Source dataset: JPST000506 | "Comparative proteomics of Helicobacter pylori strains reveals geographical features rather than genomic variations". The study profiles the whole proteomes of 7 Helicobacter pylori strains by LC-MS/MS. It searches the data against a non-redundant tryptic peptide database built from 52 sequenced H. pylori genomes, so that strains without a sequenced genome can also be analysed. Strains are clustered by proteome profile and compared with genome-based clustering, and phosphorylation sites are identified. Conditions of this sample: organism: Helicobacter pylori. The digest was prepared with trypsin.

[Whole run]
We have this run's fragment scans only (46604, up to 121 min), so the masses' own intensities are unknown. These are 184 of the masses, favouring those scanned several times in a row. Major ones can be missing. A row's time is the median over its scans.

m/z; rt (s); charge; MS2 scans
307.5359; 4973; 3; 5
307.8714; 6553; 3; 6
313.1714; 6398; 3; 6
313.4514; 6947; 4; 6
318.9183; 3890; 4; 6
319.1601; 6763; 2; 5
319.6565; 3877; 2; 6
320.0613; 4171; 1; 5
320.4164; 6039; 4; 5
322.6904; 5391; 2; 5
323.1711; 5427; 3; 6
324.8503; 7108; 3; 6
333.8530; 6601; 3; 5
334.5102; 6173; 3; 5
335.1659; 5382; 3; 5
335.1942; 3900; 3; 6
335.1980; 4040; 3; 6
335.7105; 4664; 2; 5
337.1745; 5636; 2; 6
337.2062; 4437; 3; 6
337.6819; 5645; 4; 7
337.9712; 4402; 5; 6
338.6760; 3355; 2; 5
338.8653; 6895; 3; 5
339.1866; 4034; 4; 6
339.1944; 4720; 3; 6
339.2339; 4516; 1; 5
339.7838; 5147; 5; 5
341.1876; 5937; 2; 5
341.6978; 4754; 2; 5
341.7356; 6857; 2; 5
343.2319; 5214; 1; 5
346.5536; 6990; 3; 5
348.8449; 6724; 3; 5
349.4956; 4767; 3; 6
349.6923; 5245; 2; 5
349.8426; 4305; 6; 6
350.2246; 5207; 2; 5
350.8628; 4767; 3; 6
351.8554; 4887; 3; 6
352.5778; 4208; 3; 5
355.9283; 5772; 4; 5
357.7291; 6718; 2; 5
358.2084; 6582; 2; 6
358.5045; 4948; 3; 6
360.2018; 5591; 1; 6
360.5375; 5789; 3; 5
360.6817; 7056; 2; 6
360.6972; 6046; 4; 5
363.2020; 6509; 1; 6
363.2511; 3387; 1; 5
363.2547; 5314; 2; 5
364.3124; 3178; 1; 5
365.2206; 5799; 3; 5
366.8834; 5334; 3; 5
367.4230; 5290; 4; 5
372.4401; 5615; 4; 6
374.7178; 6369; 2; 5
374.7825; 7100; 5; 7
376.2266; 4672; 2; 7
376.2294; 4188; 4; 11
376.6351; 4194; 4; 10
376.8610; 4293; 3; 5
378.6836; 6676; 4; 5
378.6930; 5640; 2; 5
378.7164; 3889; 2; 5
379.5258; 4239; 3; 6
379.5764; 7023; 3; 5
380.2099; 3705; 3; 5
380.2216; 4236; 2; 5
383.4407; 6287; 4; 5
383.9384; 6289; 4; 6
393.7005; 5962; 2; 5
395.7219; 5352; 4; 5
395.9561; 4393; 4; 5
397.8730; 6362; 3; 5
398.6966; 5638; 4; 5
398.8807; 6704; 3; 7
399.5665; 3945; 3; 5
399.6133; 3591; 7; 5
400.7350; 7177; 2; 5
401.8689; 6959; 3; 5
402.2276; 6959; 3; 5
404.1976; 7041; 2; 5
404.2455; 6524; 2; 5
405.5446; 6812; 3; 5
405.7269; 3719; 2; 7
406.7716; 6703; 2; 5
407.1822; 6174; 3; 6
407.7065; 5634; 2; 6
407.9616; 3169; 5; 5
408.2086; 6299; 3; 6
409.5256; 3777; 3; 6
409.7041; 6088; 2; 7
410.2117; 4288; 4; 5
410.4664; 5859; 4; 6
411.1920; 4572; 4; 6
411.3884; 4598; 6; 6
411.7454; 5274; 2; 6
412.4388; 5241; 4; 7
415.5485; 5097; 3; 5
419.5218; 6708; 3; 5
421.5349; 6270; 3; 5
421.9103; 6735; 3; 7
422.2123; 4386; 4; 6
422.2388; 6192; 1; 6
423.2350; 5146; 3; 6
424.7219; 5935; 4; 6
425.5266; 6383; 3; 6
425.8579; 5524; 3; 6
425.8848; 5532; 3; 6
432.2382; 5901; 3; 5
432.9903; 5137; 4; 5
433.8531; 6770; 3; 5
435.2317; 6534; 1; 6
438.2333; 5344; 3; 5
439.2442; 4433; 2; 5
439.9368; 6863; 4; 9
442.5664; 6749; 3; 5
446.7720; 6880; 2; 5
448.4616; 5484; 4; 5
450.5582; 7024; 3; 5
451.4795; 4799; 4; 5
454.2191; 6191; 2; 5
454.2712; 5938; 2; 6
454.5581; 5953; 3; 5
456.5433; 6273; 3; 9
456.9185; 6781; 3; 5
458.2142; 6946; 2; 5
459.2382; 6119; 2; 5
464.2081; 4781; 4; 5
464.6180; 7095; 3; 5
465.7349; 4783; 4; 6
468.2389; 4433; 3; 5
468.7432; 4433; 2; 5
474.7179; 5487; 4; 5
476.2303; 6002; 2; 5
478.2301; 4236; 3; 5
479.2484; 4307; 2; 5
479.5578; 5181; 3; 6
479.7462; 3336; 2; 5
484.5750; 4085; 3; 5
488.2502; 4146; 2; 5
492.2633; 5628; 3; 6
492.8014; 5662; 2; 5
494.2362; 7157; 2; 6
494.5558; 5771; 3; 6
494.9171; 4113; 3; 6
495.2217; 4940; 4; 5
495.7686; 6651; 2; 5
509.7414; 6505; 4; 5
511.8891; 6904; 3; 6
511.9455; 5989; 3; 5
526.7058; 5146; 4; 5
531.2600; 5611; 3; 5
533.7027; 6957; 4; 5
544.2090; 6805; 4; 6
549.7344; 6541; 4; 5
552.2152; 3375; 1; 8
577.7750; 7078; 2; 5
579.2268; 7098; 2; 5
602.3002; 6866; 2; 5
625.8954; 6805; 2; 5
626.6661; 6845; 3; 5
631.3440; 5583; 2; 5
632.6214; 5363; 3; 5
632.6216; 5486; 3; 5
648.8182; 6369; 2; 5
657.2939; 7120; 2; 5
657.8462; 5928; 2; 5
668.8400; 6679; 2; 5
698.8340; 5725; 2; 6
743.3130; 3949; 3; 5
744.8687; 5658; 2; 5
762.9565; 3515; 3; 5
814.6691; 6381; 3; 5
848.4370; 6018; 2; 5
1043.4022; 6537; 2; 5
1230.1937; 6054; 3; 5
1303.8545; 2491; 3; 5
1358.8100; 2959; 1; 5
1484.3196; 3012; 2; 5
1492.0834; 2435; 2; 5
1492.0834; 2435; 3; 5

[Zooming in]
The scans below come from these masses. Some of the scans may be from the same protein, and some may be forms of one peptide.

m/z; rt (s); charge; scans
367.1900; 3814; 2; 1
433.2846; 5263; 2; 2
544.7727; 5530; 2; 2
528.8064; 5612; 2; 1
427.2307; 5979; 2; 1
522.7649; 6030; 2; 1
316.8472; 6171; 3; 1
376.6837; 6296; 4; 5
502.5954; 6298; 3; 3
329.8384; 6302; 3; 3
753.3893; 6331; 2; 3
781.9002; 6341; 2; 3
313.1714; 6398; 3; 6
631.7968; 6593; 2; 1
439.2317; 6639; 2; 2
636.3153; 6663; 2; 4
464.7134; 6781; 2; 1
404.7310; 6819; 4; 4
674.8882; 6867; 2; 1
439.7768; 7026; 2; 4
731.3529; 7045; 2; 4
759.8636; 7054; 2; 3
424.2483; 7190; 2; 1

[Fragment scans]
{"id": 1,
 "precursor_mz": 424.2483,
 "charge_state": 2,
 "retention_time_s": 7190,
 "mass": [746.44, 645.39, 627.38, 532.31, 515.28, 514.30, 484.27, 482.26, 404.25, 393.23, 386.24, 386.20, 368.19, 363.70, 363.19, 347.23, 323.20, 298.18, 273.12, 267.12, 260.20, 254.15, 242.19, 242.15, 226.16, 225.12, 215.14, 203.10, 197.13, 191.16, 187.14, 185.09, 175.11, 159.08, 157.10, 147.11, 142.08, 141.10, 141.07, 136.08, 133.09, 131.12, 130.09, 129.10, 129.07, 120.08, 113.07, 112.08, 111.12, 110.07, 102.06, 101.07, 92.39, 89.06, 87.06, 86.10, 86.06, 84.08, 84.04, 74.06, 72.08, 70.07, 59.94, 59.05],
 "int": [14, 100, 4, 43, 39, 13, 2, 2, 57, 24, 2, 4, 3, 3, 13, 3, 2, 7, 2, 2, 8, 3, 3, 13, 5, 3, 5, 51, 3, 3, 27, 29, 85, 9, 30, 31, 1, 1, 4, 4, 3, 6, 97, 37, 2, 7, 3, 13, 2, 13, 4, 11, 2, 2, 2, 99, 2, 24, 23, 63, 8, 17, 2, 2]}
Fragment matches: y1 at 147.11; y2 at 260.20; y3 at 347.23; y4 at 404.25; y5 at 532.31; y6 at 645.39; y6^2 at 323.20; y7 at 746.44; b2 at 203.10; y1-18 at 129.10; y1-17 at 130.09; y2-18 at 242.19; y4-18 at 386.24; y5-18 at 514.30; y5-17 at 515.28; y6-18 at 627.38; b2-18 at 185.09; b3-18 at 298.18; a1 at 74.06; a2 at 175.11; int TL-28 at 187.14; int TL-18 at 197.13; int TL at 215.14; int LQ at 242.15; int QGS at 273.12; int LQGS at 386.20; immonium Q-17 at 84.04; immonium K-17 at 84.08; immonium L/I at 86.10; immonium Q at 101.07
Sequence: TTLQGSLK, probability 0.99
Source protein: CagA (cagA, Q8KZI3)

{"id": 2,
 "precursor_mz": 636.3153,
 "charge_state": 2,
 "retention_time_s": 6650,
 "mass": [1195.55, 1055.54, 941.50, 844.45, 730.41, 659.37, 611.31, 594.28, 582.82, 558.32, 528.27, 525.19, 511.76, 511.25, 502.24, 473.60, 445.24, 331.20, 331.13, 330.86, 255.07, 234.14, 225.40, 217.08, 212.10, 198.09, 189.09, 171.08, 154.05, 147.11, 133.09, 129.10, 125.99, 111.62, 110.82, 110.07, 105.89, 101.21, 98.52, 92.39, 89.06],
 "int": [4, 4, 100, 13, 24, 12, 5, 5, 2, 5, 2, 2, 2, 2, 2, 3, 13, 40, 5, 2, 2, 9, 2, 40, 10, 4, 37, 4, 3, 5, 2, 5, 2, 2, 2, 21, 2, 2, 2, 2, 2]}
Fragment matches: y1 at 147.11; y2 at 234.14; y3 at 331.20; y4 at 445.24; y5 at 558.32; y6 at 659.37; y7 at 730.41; y8 at 844.45; y9 at 941.50; y10 at 1055.54; y10^2 at 528.27; b2 at 217.08; b3 at 331.13; y1-18 at 129.10; b5-17 at 525.19; a2 at 189.09; int NP at 212.10; int PNATLN at 611.31
Sequence: SENPNATLNPSK, probability 0.99
Source protein: ABC transporter substrate-binding protein (F7218_00975, A0A7K1NYG6)

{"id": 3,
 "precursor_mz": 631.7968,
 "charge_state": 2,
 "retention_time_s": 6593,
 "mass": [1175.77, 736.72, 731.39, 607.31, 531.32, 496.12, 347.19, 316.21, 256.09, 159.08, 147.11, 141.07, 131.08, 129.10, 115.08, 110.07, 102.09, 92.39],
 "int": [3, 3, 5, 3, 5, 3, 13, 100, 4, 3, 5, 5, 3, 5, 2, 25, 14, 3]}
Fragment matches: y1 at 147.11; y3 at 347.19; y5 at 531.32; y7 at 731.39; b2 at 159.08; y1-18 at 129.10; b2-18 at 141.07; b3-18 at 256.09; a2 at 131.08
Sequence: GTDSGNAEAIAEK, probability 0.90
Source protein: Flavodoxin (fldA, Q9ZK53)

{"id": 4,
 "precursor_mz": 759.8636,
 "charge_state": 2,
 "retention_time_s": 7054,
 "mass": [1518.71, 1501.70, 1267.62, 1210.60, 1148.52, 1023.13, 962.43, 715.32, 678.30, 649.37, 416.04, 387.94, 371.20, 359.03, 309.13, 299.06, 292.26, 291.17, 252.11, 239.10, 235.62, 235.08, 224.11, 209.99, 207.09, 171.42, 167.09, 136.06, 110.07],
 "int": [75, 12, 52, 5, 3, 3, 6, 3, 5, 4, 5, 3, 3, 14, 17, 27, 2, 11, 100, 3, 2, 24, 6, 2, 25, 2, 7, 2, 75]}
Fragment matches: nothing assigned
Sequence: unknown

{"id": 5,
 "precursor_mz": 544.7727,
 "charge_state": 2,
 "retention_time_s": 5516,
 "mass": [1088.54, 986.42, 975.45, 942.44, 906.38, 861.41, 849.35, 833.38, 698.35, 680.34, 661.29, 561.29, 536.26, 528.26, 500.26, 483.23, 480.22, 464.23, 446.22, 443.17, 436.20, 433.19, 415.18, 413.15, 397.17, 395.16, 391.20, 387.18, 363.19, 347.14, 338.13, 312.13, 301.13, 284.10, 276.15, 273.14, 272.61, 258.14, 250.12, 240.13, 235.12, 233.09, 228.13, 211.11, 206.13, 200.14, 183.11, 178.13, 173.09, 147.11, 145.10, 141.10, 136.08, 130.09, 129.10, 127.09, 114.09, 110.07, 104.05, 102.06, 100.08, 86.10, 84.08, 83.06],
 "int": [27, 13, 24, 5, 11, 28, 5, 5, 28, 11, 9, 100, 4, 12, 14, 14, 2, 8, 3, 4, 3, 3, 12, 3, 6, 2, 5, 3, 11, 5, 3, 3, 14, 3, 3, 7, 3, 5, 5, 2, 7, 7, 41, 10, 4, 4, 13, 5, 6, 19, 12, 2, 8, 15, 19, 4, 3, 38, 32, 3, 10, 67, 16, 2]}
Fragment matches: y1 at 147.11; y2 at 276.15; y3 at 363.19; y4 at 464.23; y5 at 561.29; y6 at 698.35; y7 at 861.41; y8 at 975.45; b2 at 228.13; b3 at 391.20; b4 at 528.26; b8 at 942.44; y1-18 at 129.10; y1-17 at 130.09; y2-18 at 258.14; y4-18 at 446.22; y6-18 at 680.34; b2-17 at 211.11; a2 at 200.14; a4 at 500.26; parent-17^2 at 536.26; parent at 1088.54; int HP at 235.12; int YH-28 at 273.14; int YH at 301.13; immonium K-17 at 84.08; immonium L/I at 86.10; immonium E at 102.06; immonium H at 110.07; immonium Y at 136.08
Sequence: LNYHPTSEK, probability 0.75

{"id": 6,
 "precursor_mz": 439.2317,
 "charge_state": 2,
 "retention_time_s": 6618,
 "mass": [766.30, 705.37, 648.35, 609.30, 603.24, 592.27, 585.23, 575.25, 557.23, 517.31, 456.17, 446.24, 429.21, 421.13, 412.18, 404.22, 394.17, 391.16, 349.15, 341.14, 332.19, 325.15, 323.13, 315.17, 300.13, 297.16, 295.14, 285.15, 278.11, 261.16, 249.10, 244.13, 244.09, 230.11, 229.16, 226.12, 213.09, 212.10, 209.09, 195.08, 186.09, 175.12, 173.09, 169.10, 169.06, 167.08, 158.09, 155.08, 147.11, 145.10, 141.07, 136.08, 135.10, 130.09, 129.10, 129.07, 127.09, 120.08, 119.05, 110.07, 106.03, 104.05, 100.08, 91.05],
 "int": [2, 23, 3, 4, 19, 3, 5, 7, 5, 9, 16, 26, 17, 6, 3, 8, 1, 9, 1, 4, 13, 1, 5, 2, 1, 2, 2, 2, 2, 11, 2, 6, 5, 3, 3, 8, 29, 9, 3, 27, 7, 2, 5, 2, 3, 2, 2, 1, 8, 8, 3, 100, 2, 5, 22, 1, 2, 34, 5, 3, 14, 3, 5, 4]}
Fragment matches: y1 at 175.12; y3 at 404.22; y4 at 517.31; y5 at 648.35; y6 at 705.37; b2 at 173.09; b3 at 230.11; y1-17 at 158.09; b2-18 at 155.08; b3-18 at 212.10; a2 at 145.10; immonium M at 104.05
Sequence: ATGMLTQR, probability 0.90
Source protein: a variant or close relative of CagA (cagA, Q8KZI3)

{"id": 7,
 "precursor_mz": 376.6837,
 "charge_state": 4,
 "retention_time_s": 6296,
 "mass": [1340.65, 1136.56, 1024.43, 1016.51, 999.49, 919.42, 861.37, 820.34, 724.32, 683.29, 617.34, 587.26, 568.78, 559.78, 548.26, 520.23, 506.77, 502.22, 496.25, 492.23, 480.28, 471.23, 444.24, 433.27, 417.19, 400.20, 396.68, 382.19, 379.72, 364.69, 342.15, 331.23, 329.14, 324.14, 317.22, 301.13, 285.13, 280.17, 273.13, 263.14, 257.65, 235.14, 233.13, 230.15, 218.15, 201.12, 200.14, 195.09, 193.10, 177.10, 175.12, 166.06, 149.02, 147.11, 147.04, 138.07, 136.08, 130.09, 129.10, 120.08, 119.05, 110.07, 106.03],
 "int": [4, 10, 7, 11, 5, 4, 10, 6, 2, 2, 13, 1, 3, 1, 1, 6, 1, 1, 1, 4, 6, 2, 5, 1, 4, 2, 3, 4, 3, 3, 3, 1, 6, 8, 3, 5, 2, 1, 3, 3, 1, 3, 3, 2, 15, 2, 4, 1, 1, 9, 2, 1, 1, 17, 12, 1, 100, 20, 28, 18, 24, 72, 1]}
Fragment matches: y1 at 147.11; y2 at 218.15; y3 at 317.22; y4 at 480.28; y5 at 617.34; y9 at 999.49; y10 at 1136.56; y10^2 at 568.78; y12 at 1340.65; b9 at 1024.43; b9^3 at 342.15; y1-18 at 129.10; y1-17 at 130.09; y2-18 at 200.14; y2-17 at 201.12; y10-18^2 at 559.78; a2 at 193.10; int HG at 195.09; int YV-28 at 235.14; int YV at 263.14; int HY-28 at 273.13; int FH at 285.13; int HY at 301.13; int HYV at 400.20; int HYVA at 471.23; immonium H at 110.07; immonium F at 120.08; immonium Y at 136.08
Sequence: YGFHGTSHHYVAK, probability 0.99
Source protein: Acetate kinase (ackA, Q9ZKU5)

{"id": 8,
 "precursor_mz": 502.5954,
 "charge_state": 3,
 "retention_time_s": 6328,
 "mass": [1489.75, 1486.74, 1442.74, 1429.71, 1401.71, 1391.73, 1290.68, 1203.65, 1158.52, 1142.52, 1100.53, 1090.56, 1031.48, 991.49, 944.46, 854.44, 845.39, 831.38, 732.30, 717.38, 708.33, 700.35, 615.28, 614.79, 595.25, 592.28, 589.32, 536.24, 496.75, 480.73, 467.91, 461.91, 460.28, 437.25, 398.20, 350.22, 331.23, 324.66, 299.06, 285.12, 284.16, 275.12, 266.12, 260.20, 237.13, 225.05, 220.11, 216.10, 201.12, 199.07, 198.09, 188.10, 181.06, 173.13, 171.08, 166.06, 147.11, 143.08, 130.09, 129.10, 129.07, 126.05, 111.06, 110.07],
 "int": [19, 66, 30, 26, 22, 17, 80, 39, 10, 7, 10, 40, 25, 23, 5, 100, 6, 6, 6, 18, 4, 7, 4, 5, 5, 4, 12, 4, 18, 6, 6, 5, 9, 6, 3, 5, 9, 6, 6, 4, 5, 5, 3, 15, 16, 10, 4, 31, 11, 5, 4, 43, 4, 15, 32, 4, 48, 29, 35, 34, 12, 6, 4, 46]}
Fragment matches: y1 at 147.11; y2 at 260.20; y3 at 331.23; y4 at 460.28; y5 at 589.32; y6 at 717.38; y7 at 854.44; y8 at 991.49; y9 at 1090.56; y10 at 1203.65; y11 at 1290.68; y12 at 1391.73; b2 at 216.10; y1-18 at 129.10; y1-17 at 130.09; y6-17 at 700.35; b2-18 at 198.09; b2-17 at 199.07; b3-18 at 285.12; b4-18 at 398.20; b10-17 at 1158.52; b11-18^2 at 614.79; b11-17^2 at 615.28; a2 at 188.10; int SI-28 at 173.13; int SI at 201.12; int VH at 237.13; int HQ at 266.12; int HH at 275.12; int IVH at 350.22; int SIVH at 437.25; immonium H at 110.07
Sequence: NTSIVHHQEEALK, probability 0.99
Source protein: a variant or close relative of Phosphoribosylamine--glycine ligase (purD, O25817)

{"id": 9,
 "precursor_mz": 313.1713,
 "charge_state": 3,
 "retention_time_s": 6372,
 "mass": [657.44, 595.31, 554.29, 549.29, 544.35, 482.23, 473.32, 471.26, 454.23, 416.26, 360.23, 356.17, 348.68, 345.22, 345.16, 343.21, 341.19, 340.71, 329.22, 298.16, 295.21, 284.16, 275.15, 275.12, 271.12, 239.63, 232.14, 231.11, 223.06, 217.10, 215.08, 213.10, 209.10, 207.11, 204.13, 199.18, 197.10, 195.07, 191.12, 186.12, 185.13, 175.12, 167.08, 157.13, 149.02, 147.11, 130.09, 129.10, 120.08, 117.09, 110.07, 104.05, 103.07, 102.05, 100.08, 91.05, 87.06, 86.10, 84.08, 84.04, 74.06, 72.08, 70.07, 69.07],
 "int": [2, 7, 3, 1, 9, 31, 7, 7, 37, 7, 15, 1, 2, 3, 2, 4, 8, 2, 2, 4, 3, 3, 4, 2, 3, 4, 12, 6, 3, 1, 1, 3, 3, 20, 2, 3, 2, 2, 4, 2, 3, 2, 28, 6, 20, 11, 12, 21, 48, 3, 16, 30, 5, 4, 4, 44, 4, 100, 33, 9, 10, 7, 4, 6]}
Fragment matches: nothing assigned
Sequence: unassigned
A peptide near this m/z would explain some peaks: MRGHIIAIGRK (4+, m/z 313.69): y1 at 147.11; y3 at 360.23; y4 at 473.32; b4 at 482.23; y5 at 544.35; b5 at 595.31; y6 at 657.44

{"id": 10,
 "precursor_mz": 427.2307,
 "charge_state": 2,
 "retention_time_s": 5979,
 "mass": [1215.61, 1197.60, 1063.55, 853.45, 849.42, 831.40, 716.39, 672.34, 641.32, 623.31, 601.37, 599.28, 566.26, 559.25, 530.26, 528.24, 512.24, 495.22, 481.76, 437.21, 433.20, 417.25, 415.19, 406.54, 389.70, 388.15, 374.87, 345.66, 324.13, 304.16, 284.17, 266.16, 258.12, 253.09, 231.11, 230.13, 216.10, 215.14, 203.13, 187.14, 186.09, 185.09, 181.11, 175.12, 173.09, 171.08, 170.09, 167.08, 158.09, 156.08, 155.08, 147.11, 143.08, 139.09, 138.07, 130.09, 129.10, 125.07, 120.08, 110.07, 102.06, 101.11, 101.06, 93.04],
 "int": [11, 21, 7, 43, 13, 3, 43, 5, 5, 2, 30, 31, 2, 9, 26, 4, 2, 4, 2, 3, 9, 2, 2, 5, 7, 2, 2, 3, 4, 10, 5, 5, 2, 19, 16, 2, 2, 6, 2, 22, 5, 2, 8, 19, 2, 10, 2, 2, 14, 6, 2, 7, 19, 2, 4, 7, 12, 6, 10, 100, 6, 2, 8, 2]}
Fragment matches: y1 at 175.12; y2 at 304.16; y3 at 417.25; y5 at 601.37; y6 at 716.39; b2 at 253.09; b3 at 324.13; b4 at 437.21; y1-17 at 158.09; parent at 853.45; immonium E at 102.06; immonium H at 110.07
Sequence: HDAILER, probability 0.50 / HDALLER, probability 0.50
Mass alone cannot separate the I and L versions.
Source protein: Tetratricopeptide repeat protein (EGM89_03815, A0AB74KM13)

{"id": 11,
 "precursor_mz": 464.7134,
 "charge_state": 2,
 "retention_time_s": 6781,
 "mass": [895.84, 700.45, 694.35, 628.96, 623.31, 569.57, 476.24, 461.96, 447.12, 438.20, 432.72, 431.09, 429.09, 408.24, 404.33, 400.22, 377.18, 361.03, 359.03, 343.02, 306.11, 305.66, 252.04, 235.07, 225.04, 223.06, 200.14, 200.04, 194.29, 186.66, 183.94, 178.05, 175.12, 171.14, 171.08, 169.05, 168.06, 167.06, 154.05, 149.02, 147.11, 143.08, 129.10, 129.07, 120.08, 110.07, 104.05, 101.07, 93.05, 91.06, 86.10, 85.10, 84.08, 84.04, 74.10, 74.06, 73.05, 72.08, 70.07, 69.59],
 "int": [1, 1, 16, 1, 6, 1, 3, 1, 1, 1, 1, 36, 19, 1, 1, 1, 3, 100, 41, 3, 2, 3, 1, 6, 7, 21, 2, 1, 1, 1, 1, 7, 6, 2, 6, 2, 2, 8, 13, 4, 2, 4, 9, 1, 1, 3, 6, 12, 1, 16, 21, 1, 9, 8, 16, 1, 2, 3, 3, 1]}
Fragment matches: y1 at 175.12; y3 at 377.18; y4 at 476.24; y5 at 623.31; y6 at 694.35; b2 at 235.07; b3 at 306.11; b2-64 at 171.08; immonium V at 72.08; immonium M at 104.05; immonium F at 120.08
Sequence: SM[+15.9949]AFVSDR, probability 0.90
Source protein: Tol-Pal system protein TolB (tolB, A0A496JCU7)

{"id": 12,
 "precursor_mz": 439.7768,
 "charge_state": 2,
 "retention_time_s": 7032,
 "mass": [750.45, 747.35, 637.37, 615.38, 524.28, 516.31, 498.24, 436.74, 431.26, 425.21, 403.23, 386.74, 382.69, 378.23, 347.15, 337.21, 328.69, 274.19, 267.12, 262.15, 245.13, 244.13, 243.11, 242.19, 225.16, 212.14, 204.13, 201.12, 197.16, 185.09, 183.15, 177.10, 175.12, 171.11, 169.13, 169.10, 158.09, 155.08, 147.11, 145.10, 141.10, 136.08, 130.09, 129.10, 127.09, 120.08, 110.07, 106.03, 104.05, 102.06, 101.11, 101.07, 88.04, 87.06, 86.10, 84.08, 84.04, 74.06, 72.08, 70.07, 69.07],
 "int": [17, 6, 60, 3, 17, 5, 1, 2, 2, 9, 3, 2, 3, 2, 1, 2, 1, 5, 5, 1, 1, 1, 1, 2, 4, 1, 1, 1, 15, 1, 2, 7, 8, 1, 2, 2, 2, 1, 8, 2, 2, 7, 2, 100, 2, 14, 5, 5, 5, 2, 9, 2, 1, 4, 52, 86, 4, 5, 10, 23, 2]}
Fragment matches: y1 at 175.12; y2 at 262.15; y3 at 425.21; y4 at 524.28; y5 at 637.37; y6 at 750.45; b2 at 242.19; y1-17 at 158.09; y2-17 at 245.13; b2-17 at 225.16; a1 at 101.11; parent-17^2 at 431.26; immonium V at 72.08; immonium K-17 at 84.08; immonium L/I at 86.10; immonium Y at 136.08
Sequence: KIIVYSR, probability 0.99
Source protein: UDP-N-acetylglucosamine 4,6-dehydratase (inverting) (pseB, O25511)

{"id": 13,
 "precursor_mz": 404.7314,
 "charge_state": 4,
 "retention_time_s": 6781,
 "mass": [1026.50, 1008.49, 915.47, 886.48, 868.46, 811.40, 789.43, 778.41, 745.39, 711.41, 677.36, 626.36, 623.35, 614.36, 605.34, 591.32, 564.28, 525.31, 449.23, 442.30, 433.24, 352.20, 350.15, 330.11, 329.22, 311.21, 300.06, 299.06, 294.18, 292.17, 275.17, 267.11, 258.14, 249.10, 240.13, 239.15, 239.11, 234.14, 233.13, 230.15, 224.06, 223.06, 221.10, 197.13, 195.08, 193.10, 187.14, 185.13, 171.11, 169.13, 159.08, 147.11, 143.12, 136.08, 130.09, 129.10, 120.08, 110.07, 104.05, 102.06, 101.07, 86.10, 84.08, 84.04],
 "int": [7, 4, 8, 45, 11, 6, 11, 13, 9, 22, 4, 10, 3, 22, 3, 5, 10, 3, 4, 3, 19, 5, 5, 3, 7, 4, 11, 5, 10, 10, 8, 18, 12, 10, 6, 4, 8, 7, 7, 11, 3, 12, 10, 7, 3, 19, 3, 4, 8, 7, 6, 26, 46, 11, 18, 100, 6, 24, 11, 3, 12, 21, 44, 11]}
Fragment matches: nothing assigned
Sequence: not identified

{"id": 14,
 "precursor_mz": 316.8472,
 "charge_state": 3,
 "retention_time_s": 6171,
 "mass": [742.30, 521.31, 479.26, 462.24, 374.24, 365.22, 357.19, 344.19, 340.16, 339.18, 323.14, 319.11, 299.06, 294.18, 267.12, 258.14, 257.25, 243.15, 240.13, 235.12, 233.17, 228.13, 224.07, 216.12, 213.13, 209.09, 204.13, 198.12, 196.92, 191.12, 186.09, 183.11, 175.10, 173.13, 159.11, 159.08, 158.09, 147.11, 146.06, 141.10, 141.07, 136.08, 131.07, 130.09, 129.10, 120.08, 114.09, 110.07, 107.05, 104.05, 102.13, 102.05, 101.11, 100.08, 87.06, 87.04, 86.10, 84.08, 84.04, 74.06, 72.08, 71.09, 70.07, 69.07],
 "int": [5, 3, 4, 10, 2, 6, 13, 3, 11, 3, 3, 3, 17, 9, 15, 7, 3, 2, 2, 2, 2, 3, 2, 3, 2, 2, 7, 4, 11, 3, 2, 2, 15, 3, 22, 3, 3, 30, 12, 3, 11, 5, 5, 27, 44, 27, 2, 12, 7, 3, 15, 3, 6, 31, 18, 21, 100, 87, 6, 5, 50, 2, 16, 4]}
Fragment matches: y1 at 147.11; y1^2 at 74.06; y2 at 294.18; y3 at 365.22; y3^2 at 183.11; y4 at 479.26; y4^2 at 240.13; b2 at 243.15; b3 at 357.19; y1-18 at 129.10; y1-17 at 130.09; y4-17 at 462.24; b3-18 at 339.18; b3-17 at 340.16; a1 at 101.11; immonium K-17 at 84.08; immonium L/I at 86.10; immonium N at 87.06; immonium F at 120.08
Sequence: KNNLNAFK, probability 0.99
Source protein: DEAD/DEAH box helicase family protein (HG562_06735, A0AAE7P8U6)

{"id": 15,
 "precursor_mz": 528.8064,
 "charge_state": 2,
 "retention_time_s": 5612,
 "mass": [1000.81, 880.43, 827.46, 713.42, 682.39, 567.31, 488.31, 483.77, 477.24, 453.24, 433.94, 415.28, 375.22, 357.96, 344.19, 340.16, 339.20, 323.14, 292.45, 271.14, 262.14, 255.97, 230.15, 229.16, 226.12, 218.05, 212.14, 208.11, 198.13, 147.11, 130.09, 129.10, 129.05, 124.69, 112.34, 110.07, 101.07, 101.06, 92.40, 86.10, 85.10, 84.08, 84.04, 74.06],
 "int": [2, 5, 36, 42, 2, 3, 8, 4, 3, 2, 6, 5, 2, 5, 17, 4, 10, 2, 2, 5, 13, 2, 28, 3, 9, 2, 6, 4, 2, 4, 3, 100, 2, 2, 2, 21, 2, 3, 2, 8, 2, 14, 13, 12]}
Fragment matches: y1 at 147.11; y2 at 262.14; y3 at 375.22; y4 at 488.31; y6 at 713.42; y7 at 827.46; b2 at 230.15; b3 at 344.19; b6 at 682.39; y1-18 at 129.10; y1-17 at 130.09; b2-18 at 212.14; a1 at 74.06; int PQ at 226.12; int PQL at 339.20; int NPQ at 340.16; int NPQL at 453.24; int PQLID at 567.31; immonium Q-17 at 84.04; immonium K-17 at 84.08; immonium L/I at 86.10; immonium Q at 101.07
Sequence: TKNPQLIDK, probability 0.99
Source protein: Cbb3-type cytochrome c oxidase subunit CcoP (ccoP, O87196)

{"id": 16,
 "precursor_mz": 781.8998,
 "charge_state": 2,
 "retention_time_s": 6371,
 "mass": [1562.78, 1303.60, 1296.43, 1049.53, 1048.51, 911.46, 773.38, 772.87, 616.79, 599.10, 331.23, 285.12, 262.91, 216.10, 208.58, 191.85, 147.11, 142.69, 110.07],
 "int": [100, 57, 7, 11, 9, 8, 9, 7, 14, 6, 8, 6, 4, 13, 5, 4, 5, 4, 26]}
Compared with scan 8, this peptide measures about 57.02 Da heavier. Recurring here: scan 8's b2, y1 and y3. Shifted by that mass: that scan's y7 to 911.46, y8 to 1048.51.
Fragment matches: y1 at 147.11; y3 at 331.23; y7 at 911.46; y8 at 1048.51; b2 at 216.10; b10^2 at 616.79; b11 at 1303.60; b3-18 at 285.12; parent at 1562.78; immonium H at 110.07
Sequence: NTSIVHH[+57.0215]QEEALK, probability 0.50 / NTSIVHHQEE[+57.0215]ALK, probability 0.10 / NTSIVHHQE[+57.0215]EALK, probability 0.10
These differ only in where the modification sits.
Source protein: a variant or close relative of Phosphoribosylamine--glycine ligase (purD, O25817), if the peptide is right

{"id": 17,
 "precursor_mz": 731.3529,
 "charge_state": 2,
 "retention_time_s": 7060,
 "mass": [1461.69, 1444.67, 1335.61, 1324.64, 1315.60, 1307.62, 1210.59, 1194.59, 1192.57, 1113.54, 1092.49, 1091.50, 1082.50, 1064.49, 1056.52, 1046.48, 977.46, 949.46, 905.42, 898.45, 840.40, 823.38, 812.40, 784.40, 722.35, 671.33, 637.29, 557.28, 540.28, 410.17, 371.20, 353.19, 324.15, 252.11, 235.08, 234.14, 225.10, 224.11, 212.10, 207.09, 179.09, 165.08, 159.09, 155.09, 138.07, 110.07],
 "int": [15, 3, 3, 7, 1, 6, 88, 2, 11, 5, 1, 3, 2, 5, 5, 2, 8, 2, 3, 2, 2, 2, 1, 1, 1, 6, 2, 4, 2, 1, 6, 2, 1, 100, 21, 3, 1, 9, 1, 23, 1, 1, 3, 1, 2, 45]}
Fragment matches: y2 at 234.14; y3 at 371.20; y4 at 557.28; y5 at 671.33; y6 at 784.40; y7 at 898.45; y9 at 1056.52; y10 at 1113.54; y11 at 1210.59; y12 at 1324.64; b2 at 252.11; b9 at 905.42; b10 at 1091.50; b12 at 1315.60; y3-18 at 353.19; y11-18 at 1192.57; y12-17 at 1307.62; b2-17 at 235.08; a2 at 224.11; parent-18^2 at 722.35; parent at 1461.69; int HS-18 at 207.09; int NP at 212.10; int HS at 225.10; int WH at 324.15; int PGGTNI at 540.28; immonium H at 110.07; immonium W at 159.09
Sequence: HNPGGTNINWHSK, probability 0.99
Source protein: Hop family outer membrane protein HopE (hopE, A0A0L0Q522)

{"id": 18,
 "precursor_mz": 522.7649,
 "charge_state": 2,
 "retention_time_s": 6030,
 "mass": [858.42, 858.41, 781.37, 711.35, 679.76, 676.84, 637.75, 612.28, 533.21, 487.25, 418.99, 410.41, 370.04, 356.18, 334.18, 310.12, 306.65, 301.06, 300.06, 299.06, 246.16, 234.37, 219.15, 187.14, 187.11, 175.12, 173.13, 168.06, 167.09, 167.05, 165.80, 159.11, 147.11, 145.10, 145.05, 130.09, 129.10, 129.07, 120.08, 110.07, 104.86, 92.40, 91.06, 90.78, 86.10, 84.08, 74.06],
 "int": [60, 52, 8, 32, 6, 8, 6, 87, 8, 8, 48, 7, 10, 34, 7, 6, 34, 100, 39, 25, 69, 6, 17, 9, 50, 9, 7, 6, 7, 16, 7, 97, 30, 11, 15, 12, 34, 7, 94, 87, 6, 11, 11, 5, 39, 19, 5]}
Fragment matches: y1 at 175.12; y2 at 246.16; y5 at 612.28; y5^2 at 306.65; y6 at 711.35; y6^2 at 356.18; y7 at 858.42; b2 at 187.11; b3 at 334.18; a2 at 159.11; int H[+57.0215]D at 310.12; immonium H at 110.07; immonium F at 120.08
Sequence: SVFVGH[+57.0215]DAR, probability 0.55 / SVFVGHD[+57.0215]AR, probability 0.10
These differ only in where the modification sits.
Source protein: Phosphomannomutase/phosphoglucomutase (F7209_05190, A0ABD6HJ45), if the peptide is right

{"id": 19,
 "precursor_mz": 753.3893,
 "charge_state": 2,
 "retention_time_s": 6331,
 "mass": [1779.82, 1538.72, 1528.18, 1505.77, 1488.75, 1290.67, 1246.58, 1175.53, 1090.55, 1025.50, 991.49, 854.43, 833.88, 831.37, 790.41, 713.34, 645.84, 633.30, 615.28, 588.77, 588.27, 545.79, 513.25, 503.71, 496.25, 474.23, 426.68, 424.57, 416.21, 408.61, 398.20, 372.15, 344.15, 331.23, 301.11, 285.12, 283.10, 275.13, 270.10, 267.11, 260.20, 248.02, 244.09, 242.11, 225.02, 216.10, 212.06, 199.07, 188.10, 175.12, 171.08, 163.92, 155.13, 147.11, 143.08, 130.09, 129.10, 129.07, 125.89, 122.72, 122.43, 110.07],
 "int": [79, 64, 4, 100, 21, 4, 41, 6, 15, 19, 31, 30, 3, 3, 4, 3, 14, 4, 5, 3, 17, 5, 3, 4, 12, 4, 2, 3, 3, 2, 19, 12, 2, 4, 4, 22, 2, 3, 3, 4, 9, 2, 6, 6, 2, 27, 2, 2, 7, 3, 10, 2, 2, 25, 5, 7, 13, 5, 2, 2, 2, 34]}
Same neutral mass as scan 8, in a different charge state and at about the same time. Recurring here: that scan's b2, y1, y2, y3, y7, y8, y9 and y11.
Fragment matches: y1 at 147.11; y2 at 260.20; y3 at 331.23; y7 at 854.43; y8 at 991.49; y8^2 at 496.25; y9 at 1090.55; y9^2 at 545.79; y11 at 1290.67; y11^2 at 645.84; b2 at 216.10; b4 at 416.21; b10 at 1175.53; b10^2 at 588.27; b11 at 1246.58; y1-18 at 129.10; y1-17 at 130.09; b2-17 at 199.07; b3-18 at 285.12; b4-18 at 398.20; b11-17^2 at 615.28; a2 at 188.10; parent at 1505.77; immonium H at 110.07
Sequence: NTSIVHHQEEALK, probability 0.99
Source protein: a variant or close relative of Phosphoribosylamine--glycine ligase (purD, O25817)

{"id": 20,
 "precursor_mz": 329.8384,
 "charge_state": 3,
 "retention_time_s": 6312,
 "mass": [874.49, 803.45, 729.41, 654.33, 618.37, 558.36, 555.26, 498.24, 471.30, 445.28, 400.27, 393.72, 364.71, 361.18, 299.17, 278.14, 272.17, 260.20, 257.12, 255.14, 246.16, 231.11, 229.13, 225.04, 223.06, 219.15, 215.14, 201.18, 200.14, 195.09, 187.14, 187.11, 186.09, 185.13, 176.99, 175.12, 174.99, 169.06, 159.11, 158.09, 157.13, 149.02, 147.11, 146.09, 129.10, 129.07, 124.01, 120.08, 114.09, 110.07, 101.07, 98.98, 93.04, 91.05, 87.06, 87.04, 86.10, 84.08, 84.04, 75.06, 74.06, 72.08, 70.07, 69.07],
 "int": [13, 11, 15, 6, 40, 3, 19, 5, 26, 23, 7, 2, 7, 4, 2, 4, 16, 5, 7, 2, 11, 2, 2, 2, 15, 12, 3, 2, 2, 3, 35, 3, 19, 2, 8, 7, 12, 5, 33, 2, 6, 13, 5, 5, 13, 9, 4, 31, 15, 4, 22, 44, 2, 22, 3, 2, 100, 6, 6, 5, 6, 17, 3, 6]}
Fragment matches: y1 at 175.12; y2 at 246.16; y3 at 361.18; y4 at 498.24; y5 at 555.26; y5^2 at 278.14; y6 at 654.33; b2 at 187.11; y1-17 at 158.09; y2-17 at 229.13; a2 at 159.11; immonium V at 72.08; immonium H at 110.07; immonium F at 120.08
Sequence: SVFVGHDAR, probability 0.99
Source protein: Phosphomannomutase/phosphoglucomutase (F7209_05190, A0ABD6HJ45)

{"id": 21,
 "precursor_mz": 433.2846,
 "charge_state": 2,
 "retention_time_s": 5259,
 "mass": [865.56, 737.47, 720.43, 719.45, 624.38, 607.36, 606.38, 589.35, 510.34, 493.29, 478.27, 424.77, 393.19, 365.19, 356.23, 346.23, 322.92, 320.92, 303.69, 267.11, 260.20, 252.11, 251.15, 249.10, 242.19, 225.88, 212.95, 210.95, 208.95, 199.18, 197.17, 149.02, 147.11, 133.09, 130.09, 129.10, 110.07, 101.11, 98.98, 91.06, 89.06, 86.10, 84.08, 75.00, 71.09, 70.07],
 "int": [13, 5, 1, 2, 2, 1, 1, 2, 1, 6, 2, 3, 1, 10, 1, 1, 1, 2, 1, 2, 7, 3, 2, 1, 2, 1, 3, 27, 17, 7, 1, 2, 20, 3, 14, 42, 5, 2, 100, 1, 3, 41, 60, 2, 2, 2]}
Fragment matches: y1 at 147.11; y2 at 260.20; y4 at 510.34; y5 at 624.38; y6 at 737.47; b2 at 242.19; b3 at 356.23; b4 at 493.29; b5 at 606.38; b5^2 at 303.69; b6 at 719.45; y1-18 at 129.10; y1-17 at 130.09; y5-17 at 607.36; y6-17 at 720.43; b5-17 at 589.35; a1 at 101.11; parent-17^2 at 424.77; parent at 865.56; int LNH at 365.19; int LNHL at 478.27; immonium K-17 at 84.08; immonium L/I at 86.10; immonium H at 110.07
Sequence: KLNHLLK, probability 0.99
Source protein: DEAD/DEAH box helicase family protein (HG562_06735, A0AAE7P8U6)

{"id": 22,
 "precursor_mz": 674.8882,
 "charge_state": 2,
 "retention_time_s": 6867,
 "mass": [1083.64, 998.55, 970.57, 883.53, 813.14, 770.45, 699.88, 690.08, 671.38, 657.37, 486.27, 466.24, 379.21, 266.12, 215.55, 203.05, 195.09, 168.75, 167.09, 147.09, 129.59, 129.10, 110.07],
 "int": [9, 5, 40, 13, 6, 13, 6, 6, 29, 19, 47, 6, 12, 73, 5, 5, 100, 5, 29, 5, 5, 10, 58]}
Fragment matches: y5 at 486.27; y7 at 671.38; y8 at 770.45; y9 at 883.53; y10 at 970.57; y11 at 1083.64; b2 at 195.09; b3 at 266.12; b4 at 379.21; b5 at 466.24; y1-18 at 129.10; a2 at 167.09; immonium H at 110.07
Sequence: GHALSIVGKPNAGK, probability 0.99
Source protein: tRNA modification GTPase MnmE (mnmE, O25991)

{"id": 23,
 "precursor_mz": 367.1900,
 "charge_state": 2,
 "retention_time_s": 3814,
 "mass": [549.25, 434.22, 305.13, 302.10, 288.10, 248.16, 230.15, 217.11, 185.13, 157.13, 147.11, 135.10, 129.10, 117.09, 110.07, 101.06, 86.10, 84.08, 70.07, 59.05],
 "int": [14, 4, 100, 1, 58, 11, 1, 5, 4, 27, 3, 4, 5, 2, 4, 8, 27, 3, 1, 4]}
Fragment matches: y1 at 147.11; y2 at 248.16; y4 at 434.22; y5 at 549.25; b2 at 185.13; y1-18 at 129.10; y2-18 at 230.15; a2 at 157.13; int DGE at 302.10; immonium K-17 at 84.08; immonium L/I at 86.10
Sequence: ALDGETK, probability 0.98
Source protein: CagA (cagA, Q8KZI3)

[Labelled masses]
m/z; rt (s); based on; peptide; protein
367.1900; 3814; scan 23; ALDGETK; cagA
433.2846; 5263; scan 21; KLNHLLK; DEAD/DEAH box helicase family protein (A0AAE7P8U6)
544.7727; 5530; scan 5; LNYHPTSEK (uncertain); -
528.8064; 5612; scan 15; TKNPQLIDK; ccoP
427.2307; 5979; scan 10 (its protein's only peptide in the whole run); HDAILER (I or L uncertain); Tetratricopeptide repeat protein (A0AB74KM13) (rests on one peptide)
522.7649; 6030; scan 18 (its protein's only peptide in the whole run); SVFVGH[+57.0215]DAR (uncertain); Phosphomannomutase/phosphoglucomutase (A0ABD6HJ45), if the peptide is right (rests on one peptide)
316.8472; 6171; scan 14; KNNLNAFK; DEAD/DEAH box helicase family protein (A0AAE7P8U6)
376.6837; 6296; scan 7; YGFHGTSHHYVAK; ackA
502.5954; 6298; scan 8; NTSIVHHQEEALK; a variant or close relative of purD
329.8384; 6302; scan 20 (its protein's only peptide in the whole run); SVFVGHDAR; Phosphomannomutase/phosphoglucomutase (A0ABD6HJ45) (rests on one peptide)
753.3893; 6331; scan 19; NTSIVHHQEEALK; a variant or close relative of purD
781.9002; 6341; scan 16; NTSIVHH[+57.0215]QEEALK (uncertain); a variant or close relative of purD, if the peptide is right
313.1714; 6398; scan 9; not assigned; -
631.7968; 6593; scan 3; GTDSGNAEAIAEK; fldA
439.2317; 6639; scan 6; ATGMLTQR; a variant or close relative of cagA
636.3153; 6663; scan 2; SENPNATLNPSK; ABC transporter substrate-binding protein (A0A7K1NYG6)
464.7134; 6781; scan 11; SM[+15.9949]AFVSDR; tolB
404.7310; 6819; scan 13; not assigned; -
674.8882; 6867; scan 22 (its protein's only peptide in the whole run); GHALSIVGKPNAGK; mnmE (rests on one peptide)
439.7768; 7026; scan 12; KIIVYSR; pseB
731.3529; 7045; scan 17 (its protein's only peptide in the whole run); HNPGGTNINWHSK; hopE (rests on one peptide)
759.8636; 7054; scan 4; not assigned; -
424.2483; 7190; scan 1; TTLQGSLK; cagA

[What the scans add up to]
- Scans 1, 6 and 23: 3 peptides of CagA (cagA, Q8KZI3) or of its close relatives.
- Scans 14 and 21: 2 peptides of DEAD/DEAH box helicase family protein (HG562_06735, A0AAE7P8U6). These scans cover residues 95-101 and 309-316 of its 969 residues.